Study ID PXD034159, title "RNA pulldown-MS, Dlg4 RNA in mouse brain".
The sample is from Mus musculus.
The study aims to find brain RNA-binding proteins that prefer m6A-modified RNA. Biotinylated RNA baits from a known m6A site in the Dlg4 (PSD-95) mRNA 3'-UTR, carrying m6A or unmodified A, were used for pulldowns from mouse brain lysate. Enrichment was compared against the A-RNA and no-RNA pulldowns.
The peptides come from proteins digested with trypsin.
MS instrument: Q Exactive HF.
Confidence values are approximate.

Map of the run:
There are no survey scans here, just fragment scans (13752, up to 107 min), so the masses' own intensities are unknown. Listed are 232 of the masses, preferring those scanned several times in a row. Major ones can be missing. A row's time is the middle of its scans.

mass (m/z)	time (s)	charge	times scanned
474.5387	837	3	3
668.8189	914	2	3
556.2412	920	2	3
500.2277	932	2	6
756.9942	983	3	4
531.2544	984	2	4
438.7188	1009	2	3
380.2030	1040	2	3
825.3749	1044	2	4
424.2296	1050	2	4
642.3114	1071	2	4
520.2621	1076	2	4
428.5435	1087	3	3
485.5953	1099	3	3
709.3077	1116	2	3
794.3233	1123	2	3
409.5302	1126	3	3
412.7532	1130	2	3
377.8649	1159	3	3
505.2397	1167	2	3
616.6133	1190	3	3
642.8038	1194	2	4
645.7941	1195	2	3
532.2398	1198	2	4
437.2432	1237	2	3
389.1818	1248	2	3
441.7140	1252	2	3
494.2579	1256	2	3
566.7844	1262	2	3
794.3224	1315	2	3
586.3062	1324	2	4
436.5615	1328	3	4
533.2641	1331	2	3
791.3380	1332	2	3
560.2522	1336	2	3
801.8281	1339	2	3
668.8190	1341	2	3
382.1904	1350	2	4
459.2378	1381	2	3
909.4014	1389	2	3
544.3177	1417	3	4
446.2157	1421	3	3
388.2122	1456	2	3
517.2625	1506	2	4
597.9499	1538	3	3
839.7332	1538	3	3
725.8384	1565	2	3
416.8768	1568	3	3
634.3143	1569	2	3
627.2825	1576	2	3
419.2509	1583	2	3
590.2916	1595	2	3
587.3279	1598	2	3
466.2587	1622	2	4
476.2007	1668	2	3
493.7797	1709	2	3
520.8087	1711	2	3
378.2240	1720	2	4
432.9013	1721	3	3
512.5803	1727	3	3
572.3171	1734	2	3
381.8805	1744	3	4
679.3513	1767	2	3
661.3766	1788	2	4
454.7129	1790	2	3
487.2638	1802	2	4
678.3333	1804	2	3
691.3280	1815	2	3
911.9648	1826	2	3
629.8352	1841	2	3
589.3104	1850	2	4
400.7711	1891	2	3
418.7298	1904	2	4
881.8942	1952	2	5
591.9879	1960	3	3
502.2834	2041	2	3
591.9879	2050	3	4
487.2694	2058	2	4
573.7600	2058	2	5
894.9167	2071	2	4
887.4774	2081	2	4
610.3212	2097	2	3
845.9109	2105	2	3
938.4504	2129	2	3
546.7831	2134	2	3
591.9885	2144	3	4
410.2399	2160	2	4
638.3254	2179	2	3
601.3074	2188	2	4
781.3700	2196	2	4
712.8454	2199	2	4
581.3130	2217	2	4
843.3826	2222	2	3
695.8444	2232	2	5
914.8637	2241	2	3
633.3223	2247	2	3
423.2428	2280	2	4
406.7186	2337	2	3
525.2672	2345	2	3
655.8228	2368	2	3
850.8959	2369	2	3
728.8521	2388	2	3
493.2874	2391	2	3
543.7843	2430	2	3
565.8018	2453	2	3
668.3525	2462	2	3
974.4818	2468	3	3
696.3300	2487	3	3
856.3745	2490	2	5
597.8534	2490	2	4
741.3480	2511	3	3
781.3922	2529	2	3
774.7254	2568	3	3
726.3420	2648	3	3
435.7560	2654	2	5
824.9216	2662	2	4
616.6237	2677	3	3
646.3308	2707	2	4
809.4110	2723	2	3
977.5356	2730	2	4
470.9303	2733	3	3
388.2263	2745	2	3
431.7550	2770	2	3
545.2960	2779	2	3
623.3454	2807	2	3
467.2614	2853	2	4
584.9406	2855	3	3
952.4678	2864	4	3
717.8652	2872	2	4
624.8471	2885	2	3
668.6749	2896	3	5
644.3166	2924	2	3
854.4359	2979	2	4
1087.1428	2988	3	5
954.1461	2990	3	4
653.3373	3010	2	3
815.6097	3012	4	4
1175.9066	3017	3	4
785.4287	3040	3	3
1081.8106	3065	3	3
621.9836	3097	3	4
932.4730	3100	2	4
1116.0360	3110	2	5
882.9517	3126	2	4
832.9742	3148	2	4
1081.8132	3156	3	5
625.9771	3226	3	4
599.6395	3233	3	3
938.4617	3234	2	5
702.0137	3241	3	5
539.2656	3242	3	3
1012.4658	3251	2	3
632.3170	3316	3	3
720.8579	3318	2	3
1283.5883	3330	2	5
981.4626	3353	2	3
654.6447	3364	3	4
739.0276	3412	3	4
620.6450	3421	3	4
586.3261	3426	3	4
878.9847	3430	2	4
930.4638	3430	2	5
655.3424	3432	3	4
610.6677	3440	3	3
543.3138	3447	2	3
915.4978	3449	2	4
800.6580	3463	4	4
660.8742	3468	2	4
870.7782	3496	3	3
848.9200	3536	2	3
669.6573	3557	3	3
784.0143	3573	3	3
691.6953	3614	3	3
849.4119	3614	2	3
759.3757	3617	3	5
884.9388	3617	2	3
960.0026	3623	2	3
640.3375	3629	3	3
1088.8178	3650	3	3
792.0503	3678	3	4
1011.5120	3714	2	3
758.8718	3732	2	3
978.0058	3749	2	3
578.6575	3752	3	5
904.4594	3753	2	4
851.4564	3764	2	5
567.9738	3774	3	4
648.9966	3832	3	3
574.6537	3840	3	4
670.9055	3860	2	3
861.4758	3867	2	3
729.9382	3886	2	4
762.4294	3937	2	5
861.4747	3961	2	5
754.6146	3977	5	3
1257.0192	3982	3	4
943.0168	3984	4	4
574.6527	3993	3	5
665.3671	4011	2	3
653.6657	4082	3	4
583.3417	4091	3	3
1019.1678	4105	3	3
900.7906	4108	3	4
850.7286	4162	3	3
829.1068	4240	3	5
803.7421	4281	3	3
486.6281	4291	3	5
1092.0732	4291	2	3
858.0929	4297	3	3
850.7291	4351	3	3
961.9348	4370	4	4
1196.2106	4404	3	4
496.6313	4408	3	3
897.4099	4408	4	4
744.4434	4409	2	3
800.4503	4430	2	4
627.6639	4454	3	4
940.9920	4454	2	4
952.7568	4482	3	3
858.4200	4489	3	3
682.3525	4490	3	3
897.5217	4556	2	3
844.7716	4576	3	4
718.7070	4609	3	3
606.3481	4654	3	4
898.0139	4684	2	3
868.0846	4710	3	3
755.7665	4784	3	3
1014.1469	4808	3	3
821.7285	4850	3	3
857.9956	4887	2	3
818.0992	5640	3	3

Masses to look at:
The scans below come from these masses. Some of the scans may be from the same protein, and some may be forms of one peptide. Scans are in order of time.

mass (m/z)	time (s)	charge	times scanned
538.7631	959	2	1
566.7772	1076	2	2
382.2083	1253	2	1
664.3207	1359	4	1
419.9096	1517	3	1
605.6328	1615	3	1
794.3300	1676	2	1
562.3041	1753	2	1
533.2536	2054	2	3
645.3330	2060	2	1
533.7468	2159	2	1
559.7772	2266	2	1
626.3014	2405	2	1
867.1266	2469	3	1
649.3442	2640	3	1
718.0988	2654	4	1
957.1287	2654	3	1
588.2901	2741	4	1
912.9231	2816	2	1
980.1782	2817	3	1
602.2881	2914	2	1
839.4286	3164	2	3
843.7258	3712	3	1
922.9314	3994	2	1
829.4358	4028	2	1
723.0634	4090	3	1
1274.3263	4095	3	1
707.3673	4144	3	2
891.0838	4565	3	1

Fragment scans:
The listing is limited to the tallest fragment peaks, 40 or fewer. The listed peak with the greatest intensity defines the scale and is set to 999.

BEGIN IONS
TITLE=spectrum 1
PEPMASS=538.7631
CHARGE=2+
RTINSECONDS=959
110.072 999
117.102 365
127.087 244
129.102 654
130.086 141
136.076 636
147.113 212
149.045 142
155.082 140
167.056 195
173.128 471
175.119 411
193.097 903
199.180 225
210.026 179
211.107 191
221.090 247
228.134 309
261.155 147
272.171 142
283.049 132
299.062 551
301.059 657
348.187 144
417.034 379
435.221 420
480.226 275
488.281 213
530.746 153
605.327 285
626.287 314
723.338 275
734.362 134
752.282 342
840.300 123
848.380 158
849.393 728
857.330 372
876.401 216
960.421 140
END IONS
Peak annotations: y_1 = 147.113 | y_3 = 261.155 | y_4 = 348.187 | y_5 = 435.221 | y_7 = 605.327 | y_8 = 734.362 | y_9 = 849.393 | b_2 = 228.134 | y_1-H2O = 129.102 | y_1-NH3 = 130.086 | y_10-NH3 = 960.421 | y_10-H2O^2 = 480.226 | b_2-NH3 = 211.107
First choice: VQDEGISSGGK (almost certain, 99%)
From: Reticulon-3 (Rtn3, Q9ES97)

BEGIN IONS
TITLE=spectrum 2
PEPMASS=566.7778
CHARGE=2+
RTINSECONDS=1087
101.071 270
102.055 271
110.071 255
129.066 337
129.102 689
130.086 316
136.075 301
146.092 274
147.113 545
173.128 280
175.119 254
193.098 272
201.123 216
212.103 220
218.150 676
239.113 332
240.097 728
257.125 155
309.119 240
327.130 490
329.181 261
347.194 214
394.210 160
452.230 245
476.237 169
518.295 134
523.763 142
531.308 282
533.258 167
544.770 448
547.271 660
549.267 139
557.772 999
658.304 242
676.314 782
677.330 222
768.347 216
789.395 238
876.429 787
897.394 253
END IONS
Peak annotations: y_1 = 147.113 | y_2 = 218.150 | y_3 = 347.194 | y_4 = 476.237 | y_5 = 547.271 | y_6 = 676.314 | y_7 = 789.395 | y_8 = 876.429 | b_2 = 257.125 | y_1-H2O = 129.102 | y_1-NH3 = 130.086 | y_2-NH3 = 201.123 | y_3-H2O = 329.181 | y_6-H2O = 658.304 | b_2-H2O = 239.113 | b_2-NH3 = 240.097 | b_3-NH3 = 327.130 | b_7-H2O = 768.347 | b_8-H2O = 897.394 | a_1 = 101.071 | p-H2O^2 = 557.772 | immonium E = 102.055
First choice: QQSLEAEEAK (almost certain, 99%)
From: Drebrin (Dbn1, Q9QXS6)

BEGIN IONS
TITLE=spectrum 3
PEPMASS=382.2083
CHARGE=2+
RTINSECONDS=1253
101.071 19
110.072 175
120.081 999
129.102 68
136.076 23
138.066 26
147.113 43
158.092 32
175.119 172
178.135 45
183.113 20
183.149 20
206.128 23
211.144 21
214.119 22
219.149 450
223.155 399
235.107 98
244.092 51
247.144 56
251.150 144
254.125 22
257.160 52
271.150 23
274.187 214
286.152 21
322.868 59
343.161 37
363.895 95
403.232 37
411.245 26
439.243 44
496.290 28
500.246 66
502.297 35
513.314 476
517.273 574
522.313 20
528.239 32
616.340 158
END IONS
Peak annotations: y_1 = 175.119 | y_2 = 274.187 | y_5 = 517.273 | y_6 = 616.340 | b_2 = 247.144 | y_1-NH3 = 158.092 | y_2-NH3 = 257.160 | y_5-NH3 = 500.246 | a_2 = 219.149 | internal AGD = 244.092 | internal VAGD = 343.161 | immonium F = 120.081
First choice: FVAGDVR (highly likely, 95%)
From: Immunoglobulin superfamily member 2 (Cd101, A8E0Y8)

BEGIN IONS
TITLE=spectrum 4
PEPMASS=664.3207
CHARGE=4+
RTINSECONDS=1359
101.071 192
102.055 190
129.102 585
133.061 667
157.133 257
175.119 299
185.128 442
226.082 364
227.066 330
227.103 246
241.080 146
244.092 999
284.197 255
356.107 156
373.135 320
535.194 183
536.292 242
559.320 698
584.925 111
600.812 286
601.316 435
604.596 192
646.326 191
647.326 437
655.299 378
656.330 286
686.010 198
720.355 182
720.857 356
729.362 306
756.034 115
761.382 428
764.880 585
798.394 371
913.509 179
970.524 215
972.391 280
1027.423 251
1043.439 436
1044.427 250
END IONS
Peak annotations: y_1 = 175.119 | y_5 = 559.320 | y_8 = 913.509 | y_9 = 970.524 | y_10^2 = 536.292 | y_11^2 = 600.812 | y_13^2 = 729.362 | y_14^2 = 764.880 | y_19^3 = 686.010 | y_21^3 = 761.382 | b_2 = 244.092 | b_3 = 373.135 | b_9 = 1027.423 | y_12-H2O^2 = 656.330 | y_13-H2O^2 = 720.355 | y_13-NH3^2 = 720.857 | b_2-H2O = 226.082 | b_2-NH3 = 227.066 | b_3-NH3 = 356.107 | internal EP = 227.103 | internal PEKDGQ = 655.299 | immonium Q = 101.071 | immonium E = 102.055
First choice: DQEPEKDGQVAQEETGPEKPSVTR (almost certain, 99%)
From: Cell death regulator Aven (Aven, Q9D9K3)

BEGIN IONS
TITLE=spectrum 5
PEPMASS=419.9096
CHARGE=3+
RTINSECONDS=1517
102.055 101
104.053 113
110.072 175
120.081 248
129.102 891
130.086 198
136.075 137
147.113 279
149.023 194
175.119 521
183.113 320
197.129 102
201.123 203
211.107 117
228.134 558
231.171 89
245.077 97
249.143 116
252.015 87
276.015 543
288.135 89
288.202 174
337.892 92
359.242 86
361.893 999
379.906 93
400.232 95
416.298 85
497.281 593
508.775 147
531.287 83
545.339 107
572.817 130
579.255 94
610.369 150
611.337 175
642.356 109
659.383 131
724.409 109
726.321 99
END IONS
Peak annotations: no assignments
First choice: not identified

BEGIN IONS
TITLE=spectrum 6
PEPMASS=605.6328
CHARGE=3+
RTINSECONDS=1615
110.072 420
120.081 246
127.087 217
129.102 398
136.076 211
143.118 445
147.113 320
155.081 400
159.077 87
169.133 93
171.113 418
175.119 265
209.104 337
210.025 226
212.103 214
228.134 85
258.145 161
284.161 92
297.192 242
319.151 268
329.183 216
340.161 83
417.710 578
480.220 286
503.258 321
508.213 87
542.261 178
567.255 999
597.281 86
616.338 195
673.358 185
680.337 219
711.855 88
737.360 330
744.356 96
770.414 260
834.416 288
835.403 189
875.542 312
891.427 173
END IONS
Peak annotations: y_1 = 175.119 | y_4 = 480.220 | y_5 = 567.255 | y_6 = 680.337 | y_7 = 737.360 | y_8 = 834.416 | y_8^2 = 417.710 | y_9 = 891.427 | b_2 = 171.113 | b_3 = 228.134 | b_4 = 329.183 | y_5-CH4SO = 503.258 | y_6-CH4SO = 616.338 | y_7-CH4SO = 673.358 | y_8-CH4SO = 770.414 | b_11-H2O = 835.403 | a_2 = 143.118 | internal PG-CO = 127.087 | internal PG = 155.081 | internal GT = 159.077 | internal GPG = 212.103 | internal VGT = 258.145 | internal PGAN = 340.161
First choice: AVGTPGANAGGAGPGISAM(+15.99)SR (almost certain, 99%)
From: Protein PRRC2A (Prrc2a, Q7TSC1)

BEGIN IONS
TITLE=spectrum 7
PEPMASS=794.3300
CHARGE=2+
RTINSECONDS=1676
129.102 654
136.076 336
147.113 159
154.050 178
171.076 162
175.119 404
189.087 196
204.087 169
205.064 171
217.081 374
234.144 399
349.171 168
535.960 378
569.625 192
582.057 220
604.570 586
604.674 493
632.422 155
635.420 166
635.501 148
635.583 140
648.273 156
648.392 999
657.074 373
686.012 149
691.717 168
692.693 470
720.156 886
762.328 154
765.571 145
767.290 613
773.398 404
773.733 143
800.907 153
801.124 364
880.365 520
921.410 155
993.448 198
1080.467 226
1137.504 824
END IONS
Peak annotations: y_1 = 147.113 | y_2 = 234.144 | y_3 = 349.171 | y_6 = 767.290 | y_7 = 880.365 | y_8 = 993.448 | y_9 = 1080.467 | y_10 = 1137.504 | b_2 = 217.081 | y_1-H2O = 129.102 | a_2 = 189.087 | p-CH4SO^2 = 762.328
First choice: SESM(+15.99)GSLLC(+57.02)EEDSK (almost certain, 99%)
From: Sorbin and SH3 domain-containing protein 2 (Sorbs2, Q3UTJ2)

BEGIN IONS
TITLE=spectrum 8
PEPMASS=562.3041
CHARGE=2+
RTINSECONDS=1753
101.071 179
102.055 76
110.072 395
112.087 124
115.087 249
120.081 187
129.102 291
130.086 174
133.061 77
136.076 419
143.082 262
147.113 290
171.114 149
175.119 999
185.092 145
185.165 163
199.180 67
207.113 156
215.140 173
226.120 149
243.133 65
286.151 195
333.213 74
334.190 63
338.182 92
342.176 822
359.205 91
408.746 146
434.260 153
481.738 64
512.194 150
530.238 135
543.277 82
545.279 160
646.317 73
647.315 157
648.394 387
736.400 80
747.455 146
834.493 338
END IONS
Peak annotations: y_1 = 147.113 | y_3 = 333.213 | y_4 = 434.260 | y_6 = 648.394 | y_7 = 747.455 | y_8 = 834.493 | b_2 = 143.082 | y_1-H2O = 129.102 | y_1-NH3 = 130.086 | y_8-H2O^2 = 408.746 | b_3-CH4SO = 226.120 | a_2 = 115.087
First choice: AAM(+15.99)SVTLTSVK (almost certain, 99%)
From: Sorbin and SH3 domain-containing protein 2 (Sorbs2, Q3UTJ2)

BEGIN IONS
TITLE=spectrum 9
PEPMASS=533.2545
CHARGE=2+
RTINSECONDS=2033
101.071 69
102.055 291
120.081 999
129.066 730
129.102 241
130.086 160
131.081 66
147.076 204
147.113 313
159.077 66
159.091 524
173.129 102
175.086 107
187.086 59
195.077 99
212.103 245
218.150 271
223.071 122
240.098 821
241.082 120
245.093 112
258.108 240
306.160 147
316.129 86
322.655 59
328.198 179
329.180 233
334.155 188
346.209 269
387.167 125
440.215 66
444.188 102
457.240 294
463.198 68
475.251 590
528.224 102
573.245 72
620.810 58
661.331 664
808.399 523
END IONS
Peak annotations: y_1 = 147.113 | y_2 = 218.150 | y_3 = 346.209 | y_4 = 475.251 | y_5 = 661.331 | y_6 = 808.399 | b_2 = 258.108 | y_1-H2O = 129.102 | y_1-NH3 = 130.086 | y_3-H2O = 328.198 | y_3-NH3 = 329.180 | y_4-H2O = 457.240 | y_5-NH3^2 = 322.655 | b_2-H2O = 240.098 | b_2-NH3 = 241.082 | b_3-H2O = 387.167 | b_4-H2O = 573.245 | a_1 = 102.055 | internal FW-CO = 306.160 | internal WE = 316.129 | internal FW = 334.155 | internal WEQ = 444.188 | internal FWE = 463.198 | immonium Q = 101.071 | immonium F = 120.081 | immonium W = 159.091
First choice: EQFWEQAK (almost certain, 99%)
From: Drebrin (Dbn1, Q9QXS6)

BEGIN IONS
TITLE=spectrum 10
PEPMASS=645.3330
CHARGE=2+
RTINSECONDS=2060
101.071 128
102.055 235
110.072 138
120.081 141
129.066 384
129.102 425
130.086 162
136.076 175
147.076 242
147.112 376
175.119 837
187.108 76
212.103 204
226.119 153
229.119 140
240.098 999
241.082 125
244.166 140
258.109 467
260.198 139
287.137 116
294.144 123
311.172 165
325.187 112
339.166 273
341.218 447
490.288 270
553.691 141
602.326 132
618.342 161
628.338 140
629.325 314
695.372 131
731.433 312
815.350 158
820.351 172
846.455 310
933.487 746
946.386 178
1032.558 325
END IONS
Peak annotations: y_1 = 147.112 | y_2 = 260.198 | y_4 = 490.288 | y_5 = 618.342 | y_6 = 731.433 | y_7 = 846.455 | y_8 = 933.487 | y_9 = 1032.558 | b_2 = 258.109 | y_1-H2O = 129.102 | y_1-NH3 = 130.086 | b_2-H2O = 240.098 | b_2-NH3 = 241.082 | b_3-H2O = 339.166 | a_1 = 102.055 | internal VS = 187.108 | internal DL = 229.119 | immonium Q = 101.071
First choice: EQVSDLQTELK (almost certain, 99%)
From: Serine/threonine-protein kinase LMTK2 (Lmtk2, Q3TYD6)

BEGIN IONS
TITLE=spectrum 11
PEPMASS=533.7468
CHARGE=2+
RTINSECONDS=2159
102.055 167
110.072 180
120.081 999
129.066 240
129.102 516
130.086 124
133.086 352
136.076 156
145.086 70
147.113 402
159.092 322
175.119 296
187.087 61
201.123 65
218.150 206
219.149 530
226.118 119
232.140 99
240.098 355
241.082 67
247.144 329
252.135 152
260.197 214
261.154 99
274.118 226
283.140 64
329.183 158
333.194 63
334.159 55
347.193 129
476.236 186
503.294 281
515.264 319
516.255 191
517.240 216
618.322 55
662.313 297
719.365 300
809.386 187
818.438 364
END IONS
Against scan 9, the neutral mass is about 0.98 Da heavier. Shared peaks include scan 9's y_1 and y_2. Shifted by that mass: that scan's y_3 to 347.193, y_4 to 476.236, y_5 to 662.313, y_6 to 809.386.
Peak annotations: y_1 = 147.113 | y_2 = 218.150 | y_3 = 347.193 | y_4 = 476.236 | y_5 = 662.313 | y_6 = 809.386 | y_1-H2O = 129.102 | y_1-NH3 = 130.086 | y_2-NH3 = 201.123 | y_3-H2O = 329.183 | b_2-H2O = 240.098 | b_2-NH3 = 241.082 | a_1 = 102.055 | immonium F = 120.081 | immonium W = 159.092
First choice: EQFWEQ(+0.98)AK (almost certain, 99%)
From: Drebrin (Dbn1, Q9QXS6)

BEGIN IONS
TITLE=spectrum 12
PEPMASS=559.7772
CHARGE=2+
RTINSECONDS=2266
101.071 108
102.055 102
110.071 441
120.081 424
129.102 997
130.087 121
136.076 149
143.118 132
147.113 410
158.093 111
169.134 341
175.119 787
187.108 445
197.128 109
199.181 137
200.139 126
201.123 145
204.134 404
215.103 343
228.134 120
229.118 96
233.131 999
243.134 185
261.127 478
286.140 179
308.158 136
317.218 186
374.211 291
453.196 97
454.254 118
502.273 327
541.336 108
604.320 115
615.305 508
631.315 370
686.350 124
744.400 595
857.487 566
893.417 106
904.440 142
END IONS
Peak annotations: y_1 = 175.119 | y_5 = 615.305 | y_5^2 = 308.158 | y_6 = 686.350 | y_8 = 904.440 | y_9^2 = 502.273 | b_2 = 215.103 | b_3 = 286.140 | y_1-NH3 = 158.093 | a_2 = 187.108 | immonium E = 102.055 | immonium F = 120.081
First choice: DVAFAPEVDR (almost certain, 99%)
From: Nesprin-1 (Syne1, Q6ZWR6)

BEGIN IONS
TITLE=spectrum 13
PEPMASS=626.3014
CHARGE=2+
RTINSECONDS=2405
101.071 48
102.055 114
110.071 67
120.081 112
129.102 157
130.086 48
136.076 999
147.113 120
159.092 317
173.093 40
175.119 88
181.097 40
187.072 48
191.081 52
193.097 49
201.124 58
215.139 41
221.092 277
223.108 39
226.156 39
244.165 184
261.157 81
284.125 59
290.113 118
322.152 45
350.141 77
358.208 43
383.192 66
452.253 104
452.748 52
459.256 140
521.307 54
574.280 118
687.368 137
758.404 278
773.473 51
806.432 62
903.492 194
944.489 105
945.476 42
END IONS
Peak annotations: y_1 = 147.113 | y_2 = 244.165 | y_3 = 358.208 | y_4 = 459.256 | y_5 = 574.280 | y_6 = 687.368 | y_7 = 758.404 | y_8 = 944.489 | y_1-H2O = 129.102 | y_1-NH3 = 130.086 | y_2-H2O = 226.156 | b_3-H2O = 290.113 | immonium Y = 136.076 | immonium W = 159.092
First choice: GSYWAIDTNPK (almost certain, 99%)
From: Forkhead box protein J3 (Foxj3, Q8BUR3)

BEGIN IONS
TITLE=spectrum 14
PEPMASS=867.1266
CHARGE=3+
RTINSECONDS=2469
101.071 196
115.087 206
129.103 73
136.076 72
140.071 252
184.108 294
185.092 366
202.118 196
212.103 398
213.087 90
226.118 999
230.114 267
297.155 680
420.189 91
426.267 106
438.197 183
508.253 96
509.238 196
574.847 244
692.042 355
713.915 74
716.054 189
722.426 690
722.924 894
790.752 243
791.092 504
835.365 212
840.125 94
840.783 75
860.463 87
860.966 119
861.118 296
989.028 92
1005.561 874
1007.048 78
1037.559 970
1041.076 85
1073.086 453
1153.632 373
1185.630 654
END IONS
Peak annotations: y_7^2 = 426.267 | y_10^2 = 574.847 | y_13^2 = 722.426 | y_15^2 = 860.463 | y_18^2 = 989.028 | y_19^2 = 1037.559 | y_20^2 = 1073.086 | y_22^2 = 1185.630 | b_2 = 230.114 | y_13-NH3^2 = 713.915 | y_19-CH4SO^2 = 1005.561 | y_20-CH4SO^2 = 1041.076 | y_22-CH4SO^2 = 1153.632 | b_2-H2O = 212.103 | b_2-NH3 = 213.087 | b_4-NH3 = 438.197 | b_5-H2O = 508.253 | b_5-NH3 = 509.238 | a_1 = 101.071 | a_2 = 202.118 | p-H2O^3 = 861.118 | internal PS = 185.092 | internal PQ = 226.118 | internal PQA = 297.155 | y_13^2 M+1 = 722.924 | y_15^2 M+1 = 860.966
First choice: QTPQAPSGLM(+15.99)EPPTPVTPVVQRPR (highly likely, 90%)
From: Synapsin-3 (Syn3, Q8JZP2)

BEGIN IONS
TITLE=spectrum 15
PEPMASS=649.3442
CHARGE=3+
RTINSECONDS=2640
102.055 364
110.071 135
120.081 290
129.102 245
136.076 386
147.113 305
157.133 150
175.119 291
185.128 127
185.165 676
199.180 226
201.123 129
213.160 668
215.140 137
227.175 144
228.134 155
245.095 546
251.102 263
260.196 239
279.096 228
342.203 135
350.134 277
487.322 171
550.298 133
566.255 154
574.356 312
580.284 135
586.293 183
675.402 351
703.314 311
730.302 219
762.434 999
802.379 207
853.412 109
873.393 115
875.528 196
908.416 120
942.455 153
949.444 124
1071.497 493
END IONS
Peak annotations: y_1 = 147.113 | y_2 = 260.196 | y_5 = 487.322 | y_6 = 574.356 | y_7 = 675.402 | y_8 = 762.434 | y_9 = 875.528 | b_2 = 213.160 | b_3 = 342.203 | b_5 = 586.293 | b_9 = 942.455 | b_10 = 1071.497 | y_1-H2O = 129.102 | b_8-H2O = 853.412 | a_2 = 185.165 | internal IS = 201.123 | internal GAV = 228.134 | internal PM(+15.99) = 245.095 | immonium E = 102.055
First choice: VLEPM(+15.99)PSTAEISTSGAVLK (almost certain, 99%)
From: Contactin-1 (Cntn1, P12960)

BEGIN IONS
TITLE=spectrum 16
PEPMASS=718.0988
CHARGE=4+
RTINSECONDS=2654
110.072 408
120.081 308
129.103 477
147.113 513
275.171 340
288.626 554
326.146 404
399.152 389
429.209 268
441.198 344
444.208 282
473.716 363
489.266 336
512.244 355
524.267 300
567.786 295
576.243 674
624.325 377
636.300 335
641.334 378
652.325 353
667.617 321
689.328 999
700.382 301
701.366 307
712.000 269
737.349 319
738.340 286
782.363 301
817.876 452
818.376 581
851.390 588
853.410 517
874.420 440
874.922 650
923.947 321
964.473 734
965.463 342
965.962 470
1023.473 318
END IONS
Peak annotations: y_1 = 147.113 | y_4 = 489.266 | y_5 = 636.300 | y_6 = 737.349 | y_7 = 851.390 | y_9 = 1023.473 | y_9^2 = 512.244 | b_4 = 429.209 | b_5 = 576.243 | b_5^2 = 288.626 | b_6 = 689.328 | b_14^2 = 782.363 | b_15^2 = 817.876 | b_16^2 = 874.420 | b_17^2 = 923.947 | y_1-H2O = 129.103 | b_18-H2O^2 = 965.463 | b_18-NH3^2 = 965.962 | internal PGED = 399.152 | immonium H = 110.072 | b_15^2 M+1 = 818.376 | b_16^2 M+1 = 874.922
First choice: KDGQM(+15.99)LPGEDEPLHALVTANTM(+15.99)ENVK (highly likely, 90%)
From: Splicing factor 1 (Sf1, Q64213)

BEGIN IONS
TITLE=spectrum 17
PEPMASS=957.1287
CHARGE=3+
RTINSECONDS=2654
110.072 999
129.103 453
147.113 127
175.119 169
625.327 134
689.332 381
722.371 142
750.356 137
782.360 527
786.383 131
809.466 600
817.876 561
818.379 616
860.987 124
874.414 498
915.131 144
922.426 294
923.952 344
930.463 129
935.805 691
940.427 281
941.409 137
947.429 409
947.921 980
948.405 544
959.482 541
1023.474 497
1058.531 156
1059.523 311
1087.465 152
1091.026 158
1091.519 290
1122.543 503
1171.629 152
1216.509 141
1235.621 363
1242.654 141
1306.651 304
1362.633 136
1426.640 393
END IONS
The same neutral mass as scan 16, at another charge and at about the same time. The peaks in common include scan 16's b_6, b_14^2, b_15^2, b_16^2, b_17^2, y_1 and y_9.
Peak annotations: y_1 = 147.113 | y_8 = 922.426 | y_9 = 1023.474 | y_10 = 1122.543 | y_11 = 1235.621 | y_12 = 1306.651 | y_13^2 = 722.371 | y_20^2 = 1091.026 | b_6 = 689.332 | b_7 = 786.383 | b_10 = 1087.465 | b_11 = 1216.509 | b_13 = 1426.640 | b_14^2 = 782.360 | b_15^2 = 817.876 | b_16^2 = 874.414 | b_17^2 = 923.952 | y_1-H2O = 129.103 | y_9-CH4SO = 959.482 | y_11-CH4SO = 1171.629 | y_25-NH3^2 = 1362.633 | b_6-CH4SO = 625.327 | immonium H = 110.072 | b_15^2 M+1 = 818.379 | y_20^2 M+1 = 1091.519
First choice: KDGQM(+15.99)LPGEDEPLHALVTANTM(+15.99)ENVK (highly likely, 90%)
From: Splicing factor 1 (Sf1, Q64213)

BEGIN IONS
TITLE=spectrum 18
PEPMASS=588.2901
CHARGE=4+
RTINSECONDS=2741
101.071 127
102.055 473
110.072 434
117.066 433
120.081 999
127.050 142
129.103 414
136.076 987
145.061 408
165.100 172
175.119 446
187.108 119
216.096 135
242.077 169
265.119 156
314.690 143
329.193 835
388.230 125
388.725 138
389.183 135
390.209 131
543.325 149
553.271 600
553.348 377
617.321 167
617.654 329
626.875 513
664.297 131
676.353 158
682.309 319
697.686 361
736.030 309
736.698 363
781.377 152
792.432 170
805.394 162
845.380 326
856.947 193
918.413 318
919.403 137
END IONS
Peak annotations: y_1 = 175.119 | y_3 = 329.193 | y_3^2 = 165.100 | y_5 = 543.325 | y_10^2 = 553.348 | y_11^2 = 626.875 | y_14^2 = 792.432 | y_15^2 = 856.947 | y_16^3 = 617.321 | y_19^3 = 697.686 | y_20^3 = 736.030 | b_2 = 145.061 | b_2-H2O = 127.050 | b_3-H2O = 242.077 | a_2 = 117.066 | immonium E = 102.055 | immonium H = 110.072 | immonium F = 120.081 | y_16^3 M+1 = 617.654
First choice: GSDGPSHESEDFPRPLVTLPGR (highly likely, 90%)
From: Splicing factor 1 (Sf1, Q64213)

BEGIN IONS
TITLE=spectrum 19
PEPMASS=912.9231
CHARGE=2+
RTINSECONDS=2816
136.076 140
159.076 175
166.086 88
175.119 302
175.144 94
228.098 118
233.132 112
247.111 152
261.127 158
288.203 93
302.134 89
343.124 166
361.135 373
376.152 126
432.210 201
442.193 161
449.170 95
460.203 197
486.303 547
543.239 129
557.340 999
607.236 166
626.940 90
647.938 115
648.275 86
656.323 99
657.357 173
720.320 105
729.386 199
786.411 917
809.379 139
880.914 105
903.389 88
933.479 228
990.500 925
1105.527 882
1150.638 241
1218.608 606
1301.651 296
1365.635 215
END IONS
Peak annotations: no assignments
First choice: no peptide assigned

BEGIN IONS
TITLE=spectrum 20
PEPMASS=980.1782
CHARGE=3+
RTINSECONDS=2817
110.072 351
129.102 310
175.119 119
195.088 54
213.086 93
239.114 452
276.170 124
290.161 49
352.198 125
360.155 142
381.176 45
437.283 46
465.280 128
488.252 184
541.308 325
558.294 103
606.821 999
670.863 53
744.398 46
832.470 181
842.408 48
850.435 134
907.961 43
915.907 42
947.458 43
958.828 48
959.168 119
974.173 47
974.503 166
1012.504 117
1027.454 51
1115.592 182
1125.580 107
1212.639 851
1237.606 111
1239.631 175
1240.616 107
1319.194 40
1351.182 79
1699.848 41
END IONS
Peak annotations: y_1 = 175.119 | y_2 = 276.170 | y_5 = 541.308 | y_7 = 832.470 | y_10 = 1115.592 | y_10^2 = 558.294 | y_11 = 1212.639 | y_11^2 = 606.821 | y_12^2 = 670.863 | y_13^2 = 744.398 | y_15 = 1699.848 | y_15^2 = 850.435 | y_22^2 = 1237.606 | b_2 = 239.114 | b_3 = 352.198 | b_4 = 465.280 | b_7 = 842.408 | b_9 = 1012.504 | b_10 = 1125.580 | b_11 = 1239.631 | a_4 = 437.283 | p-H2O^3 = 974.173 | p-NH3^3 = 974.503 | internal PD = 213.086 | internal PDF = 360.155 | internal PPAD = 381.176 | internal PDFK = 488.252 | immonium H = 110.072
First choice: HTLITEM(+15.99)VALNPDFKPPADYKPPATR (almost certain, 99%)
From: Splicing factor 1 (Sf1, Q64213)

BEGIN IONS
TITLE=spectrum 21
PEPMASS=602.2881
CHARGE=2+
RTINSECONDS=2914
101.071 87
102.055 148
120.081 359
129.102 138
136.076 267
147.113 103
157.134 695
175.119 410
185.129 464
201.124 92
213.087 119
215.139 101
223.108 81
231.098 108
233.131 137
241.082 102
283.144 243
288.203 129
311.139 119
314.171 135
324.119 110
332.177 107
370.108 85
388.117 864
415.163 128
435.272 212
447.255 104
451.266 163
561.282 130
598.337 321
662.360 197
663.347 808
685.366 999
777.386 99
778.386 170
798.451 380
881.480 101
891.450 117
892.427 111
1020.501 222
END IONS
Peak annotations: y_1 = 175.119 | y_2 = 288.203 | y_3 = 435.272 | y_4 = 598.337 | y_5 = 685.366 | y_6 = 798.451 | b_2-H2O = 241.082 | b_3-H2O = 388.117 | a_1 = 102.055 | a_2 = 231.098 | internal IS = 201.124 | internal YF-CO = 283.144 | internal YF = 311.139 | immonium F = 120.081 | immonium Y = 136.076
First choice: EEM(+15.99)ISYFLR (almost certain, 99%)
From: RAS guanyl-releasing protein 2 (Rasgrp2, Q9QUG9)

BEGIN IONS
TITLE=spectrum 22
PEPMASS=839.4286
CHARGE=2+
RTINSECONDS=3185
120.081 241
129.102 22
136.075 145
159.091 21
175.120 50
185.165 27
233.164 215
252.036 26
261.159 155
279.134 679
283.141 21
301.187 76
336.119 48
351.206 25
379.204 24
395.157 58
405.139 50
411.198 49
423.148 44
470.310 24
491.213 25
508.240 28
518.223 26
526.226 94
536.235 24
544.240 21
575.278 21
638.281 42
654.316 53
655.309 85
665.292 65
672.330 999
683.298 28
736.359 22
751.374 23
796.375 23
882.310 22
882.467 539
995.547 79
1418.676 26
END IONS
Peak annotations: no assignments
First choice: no reliable match

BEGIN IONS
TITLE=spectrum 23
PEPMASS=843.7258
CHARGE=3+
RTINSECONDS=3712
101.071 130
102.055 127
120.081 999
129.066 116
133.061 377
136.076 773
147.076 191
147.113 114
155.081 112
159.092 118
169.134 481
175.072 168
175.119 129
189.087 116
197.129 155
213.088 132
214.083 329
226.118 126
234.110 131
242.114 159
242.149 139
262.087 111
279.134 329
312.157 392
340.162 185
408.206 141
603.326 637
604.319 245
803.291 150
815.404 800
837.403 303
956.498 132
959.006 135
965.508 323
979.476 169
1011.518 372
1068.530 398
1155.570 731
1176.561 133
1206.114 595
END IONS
Peak annotations: y_1 = 175.119 | y_5 = 603.326 | y_7 = 815.404 | y_7^2 = 408.206 | y_9 = 1011.518 | y_10 = 1068.530 | y_11 = 1155.570 | b_2 = 262.087 | b_7 = 803.291 | internal SGP = 242.114 | internal PVD = 312.157 | internal PQN = 340.162 | immonium Q = 101.071 | immonium F = 120.081
First choice: TC(+57.02)DSPQNPVDFISGPVPDSPFPR (highly likely, 90%)
From: Ubiquitin carboxyl-terminal hydrolase 10 (Usp10, P52479)

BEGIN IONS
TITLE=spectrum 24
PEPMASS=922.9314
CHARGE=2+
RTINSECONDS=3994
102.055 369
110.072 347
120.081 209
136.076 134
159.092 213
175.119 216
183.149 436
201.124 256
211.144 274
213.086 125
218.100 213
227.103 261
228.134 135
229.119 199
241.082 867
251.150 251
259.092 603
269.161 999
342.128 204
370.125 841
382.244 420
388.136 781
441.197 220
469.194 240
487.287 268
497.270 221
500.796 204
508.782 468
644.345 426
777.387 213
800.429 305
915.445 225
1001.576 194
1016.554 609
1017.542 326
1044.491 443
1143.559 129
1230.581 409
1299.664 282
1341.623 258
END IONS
Peak annotations: y_2 = 269.161 | y_3 = 382.244 | y_4 = 497.270 | y_5 = 644.345 | y_7 = 800.429 | y_8 = 915.445 | y_9 = 1044.491 | y_10 = 1143.559 | y_11 = 1230.581 | b_2 = 259.092 | b_3 = 388.136 | y_2-H2O = 251.150 | y_12-NH3 = 1341.623 | b_2-H2O = 241.082 | b_3-H2O = 370.125 | b_4-H2O = 469.194 | a_1 = 102.055 | internal EV-CO = 201.124 | internal VQ = 228.134 | internal EV = 229.119 | immonium H = 110.072 | immonium F = 120.081
First choice: EEEVQSVEDGVFDIHL (almost certain, 99%)
From: RAS guanyl-releasing protein 2 (Rasgrp2, Q9QUG9)

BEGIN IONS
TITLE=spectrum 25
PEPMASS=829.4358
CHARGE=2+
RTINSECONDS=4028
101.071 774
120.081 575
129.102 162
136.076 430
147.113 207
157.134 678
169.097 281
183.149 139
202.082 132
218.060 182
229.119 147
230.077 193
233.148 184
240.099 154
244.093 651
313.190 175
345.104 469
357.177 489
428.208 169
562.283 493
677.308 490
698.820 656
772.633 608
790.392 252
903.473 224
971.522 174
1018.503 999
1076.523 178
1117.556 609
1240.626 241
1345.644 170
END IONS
Peak annotations: y_1 = 147.113 | y_5 = 562.283 | y_6 = 677.308 | y_7 = 790.392 | y_8 = 903.473 | y_9 = 1018.503 | b_3 = 313.190 | b_4 = 428.208 | y_1-H2O = 129.102 | a_2 = 157.134 | internal LQD = 357.177 | immonium Q = 101.071
First choice: ALQDLVDLLDTGQEK (almost certain, 99%)
From: Nesprin-1 (Syne1, Q6ZWR6)

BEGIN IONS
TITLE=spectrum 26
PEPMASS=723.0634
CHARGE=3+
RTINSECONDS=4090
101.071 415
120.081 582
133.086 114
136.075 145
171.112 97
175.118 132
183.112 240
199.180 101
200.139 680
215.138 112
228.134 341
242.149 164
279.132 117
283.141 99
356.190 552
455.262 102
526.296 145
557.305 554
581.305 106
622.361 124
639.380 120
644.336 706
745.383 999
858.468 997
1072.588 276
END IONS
Peak annotations: y_1 = 175.118 | y_5 = 557.305 | y_6 = 644.336 | y_7 = 745.383 | y_8 = 858.468 | y_10 = 1072.588 | b_2 = 228.134 | b_3 = 356.190 | b_4 = 455.262 | b_5 = 526.296 | b_6 = 639.380 | b_6-NH3 = 622.361 | a_2 = 200.139 | internal VA = 171.112 | internal TI = 215.138 | internal LQ = 242.149 | immonium Q = 101.071
First choice: NLQVALEQAQTILTSPEVGR (almost certain, 99%)
From: Nesprin-1 (Syne1, Q6ZWR6)

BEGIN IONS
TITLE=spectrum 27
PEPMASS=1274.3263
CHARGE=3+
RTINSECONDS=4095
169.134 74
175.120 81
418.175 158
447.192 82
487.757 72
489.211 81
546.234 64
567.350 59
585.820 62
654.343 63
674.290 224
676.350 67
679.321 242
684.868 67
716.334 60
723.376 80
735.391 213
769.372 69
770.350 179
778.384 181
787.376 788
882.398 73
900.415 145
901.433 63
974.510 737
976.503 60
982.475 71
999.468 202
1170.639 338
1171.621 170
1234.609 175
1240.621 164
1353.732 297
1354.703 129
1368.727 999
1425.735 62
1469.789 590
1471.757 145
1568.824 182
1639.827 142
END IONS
Peak annotations: y_1 = 175.120 | y_6 = 679.321 | y_7 = 778.384 | y_9 = 974.510 | y_9^2 = 487.757 | y_11 = 1170.639 | y_11^2 = 585.820 | y_13 = 1368.727 | y_13^2 = 684.868 | y_14 = 1469.789 | y_14^2 = 735.391 | y_15 = 1568.824 | y_24^2 = 1234.609 | b_4 = 418.175 | b_5 = 489.211 | b_6 = 546.234 | b_7 = 674.290 | b_8 = 787.376 | b_13 = 1240.621 | b_14 = 1353.732 | y_13-NH3^2 = 676.350 | b_8-CH4SO = 723.376 | b_8-H2O = 769.372 | b_8-NH3 = 770.350 | internal PTM(+15.99)T = 447.192 | internal PATALL = 567.350
First choice: AM(+15.99)QAAGQIPATALLPTM(+15.99)TPDGLAVTPTPVPVVGSQMTR (highly likely, 90%)
From: Splicing factor U2AF 65 kDa subunit (U2af2, P26369)

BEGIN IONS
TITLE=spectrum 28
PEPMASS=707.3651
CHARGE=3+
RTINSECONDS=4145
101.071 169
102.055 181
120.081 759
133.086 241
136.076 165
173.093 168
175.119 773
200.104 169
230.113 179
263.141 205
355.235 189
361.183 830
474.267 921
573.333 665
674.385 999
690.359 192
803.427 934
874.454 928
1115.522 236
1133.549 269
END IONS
Peak annotations: y_1 = 175.119 | y_3 = 361.183 | y_4 = 474.267 | y_5 = 573.333 | y_6 = 674.385 | y_7 = 803.427 | b_3 = 355.235 | b_10 = 1133.549 | immonium Q = 101.071 | immonium E = 102.055 | immonium F = 120.081
First choice: ILQQGTEFDTLAETVLADR (almost certain, 99%)
From: Neurofibromin (Nf1, Q04690)

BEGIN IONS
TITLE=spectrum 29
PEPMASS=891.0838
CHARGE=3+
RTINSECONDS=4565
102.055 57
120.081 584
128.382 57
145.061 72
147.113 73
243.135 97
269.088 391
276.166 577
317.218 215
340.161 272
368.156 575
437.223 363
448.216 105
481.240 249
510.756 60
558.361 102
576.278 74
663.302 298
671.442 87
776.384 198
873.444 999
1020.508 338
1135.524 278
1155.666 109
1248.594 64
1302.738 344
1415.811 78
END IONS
Peak annotations: y_2 = 276.166 | y_4 = 448.216 | y_5 = 576.278 | y_6 = 663.302 | y_7 = 776.384 | y_8 = 873.444 | y_8^2 = 437.223 | y_9 = 1020.508 | y_9^2 = 510.756 | y_10 = 1135.524 | b_2 = 145.061 | internal EL = 243.135 | immonium E = 102.055 | immonium F = 120.081
First choice: GSESSELEFLENTLDFPLSQGDTR (highly likely, 90%)
From: Serine/threonine-protein kinase LMTK2 (Lmtk2, Q3TYD6)

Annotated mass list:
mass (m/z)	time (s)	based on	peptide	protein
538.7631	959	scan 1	VQDEGISSGGK	Rtn3
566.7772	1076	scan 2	QQSLEAEEAK	Dbn1
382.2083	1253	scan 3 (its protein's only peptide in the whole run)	FVAGDVR	Cd101 (rests on one peptide)
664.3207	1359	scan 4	DQEPEKDGQVAQEETGPEKPSVTR	Aven
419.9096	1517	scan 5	unlabelled	-
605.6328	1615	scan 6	AVGTPGANAGGAGPGISAM(+15.99)SR	Prrc2a
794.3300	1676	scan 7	SESM(+15.99)GSLLC(+57.02)EEDSK	Sorbs2
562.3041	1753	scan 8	AAM(+15.99)SVTLTSVK	Sorbs2
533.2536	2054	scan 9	EQFWEQAK	Dbn1
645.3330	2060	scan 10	EQVSDLQTELK	Lmtk2
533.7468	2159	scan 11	EQFWEQ(+0.98)AK	Dbn1
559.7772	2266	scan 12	DVAFAPEVDR	Syne1
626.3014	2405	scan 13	GSYWAIDTNPK	Foxj3
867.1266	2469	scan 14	QTPQAPSGLM(+15.99)EPPTPVTPVVQRPR	Syn3
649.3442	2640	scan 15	VLEPM(+15.99)PSTAEISTSGAVLK	Cntn1
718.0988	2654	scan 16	KDGQM(+15.99)LPGEDEPLHALVTANTM(+15.99)ENVK	Sf1
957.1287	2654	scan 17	KDGQM(+15.99)LPGEDEPLHALVTANTM(+15.99)ENVK	Sf1
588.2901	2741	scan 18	GSDGPSHESEDFPRPLVTLPGR	Sf1
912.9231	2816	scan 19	unlabelled	-
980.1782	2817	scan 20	HTLITEM(+15.99)VALNPDFKPPADYKPPATR	Sf1
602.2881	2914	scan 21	EEM(+15.99)ISYFLR	Rasgrp2
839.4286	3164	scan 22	unlabelled	-
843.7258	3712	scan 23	TC(+57.02)DSPQNPVDFISGPVPDSPFPR	Usp10
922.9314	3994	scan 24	EEEVQSVEDGVFDIHL	Rasgrp2
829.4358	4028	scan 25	ALQDLVDLLDTGQEK	Syne1
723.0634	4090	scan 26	NLQVALEQAQTILTSPEVGR	Syne1
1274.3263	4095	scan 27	AM(+15.99)QAAGQIPATALLPTM(+15.99)TPDGLAVTPTPVPVVGSQMTR	U2af2
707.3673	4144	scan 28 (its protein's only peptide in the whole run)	ILQQGTEFDTLAETVLADR	Nf1 (rests on one peptide)
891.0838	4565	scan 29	GSESSELEFLENTLDFPLSQGDTR	Lmtk2

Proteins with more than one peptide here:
- Scans 2, 9 and 11: 2 peptides of Drebrin (Dbn1, Q9QXS6). These scans cover residues 178-185 and 239-248 of its 706 residues.
- Scans 7 and 8: 2 peptides of Sorbin and SH3 domain-containing protein 2 (Sorbs2, Q3UTJ2). These scans cover residues 13-23 and 482-495 of its 1180 residues.
- Scans 10 and 29: 2 peptides of Serine/threonine-protein kinase LMTK2 (Lmtk2, Q3TYD6). These scans cover residues 721-731 and 746-769 of its 1471 residues.
- Scans 12, 25 and 26: 3 peptides of Nesprin-1 (Syne1, Q6ZWR6). These scans cover residues 2047-2056, 5641-5660 and 6597-6611 of its 8799 residues.
- Scans 16, 17, 18 and 20: 3 peptides of Splicing factor 1 (Sf1, Q64213). These scans cover residues 110-135, 191-216 and 616-637 of its 653 residues.
- Scans 21 and 24: 2 peptides of RAS guanyl-releasing protein 2 (Rasgrp2, Q9QUG9). These scans cover residues 478-486 and 593-608 of its 608 residues.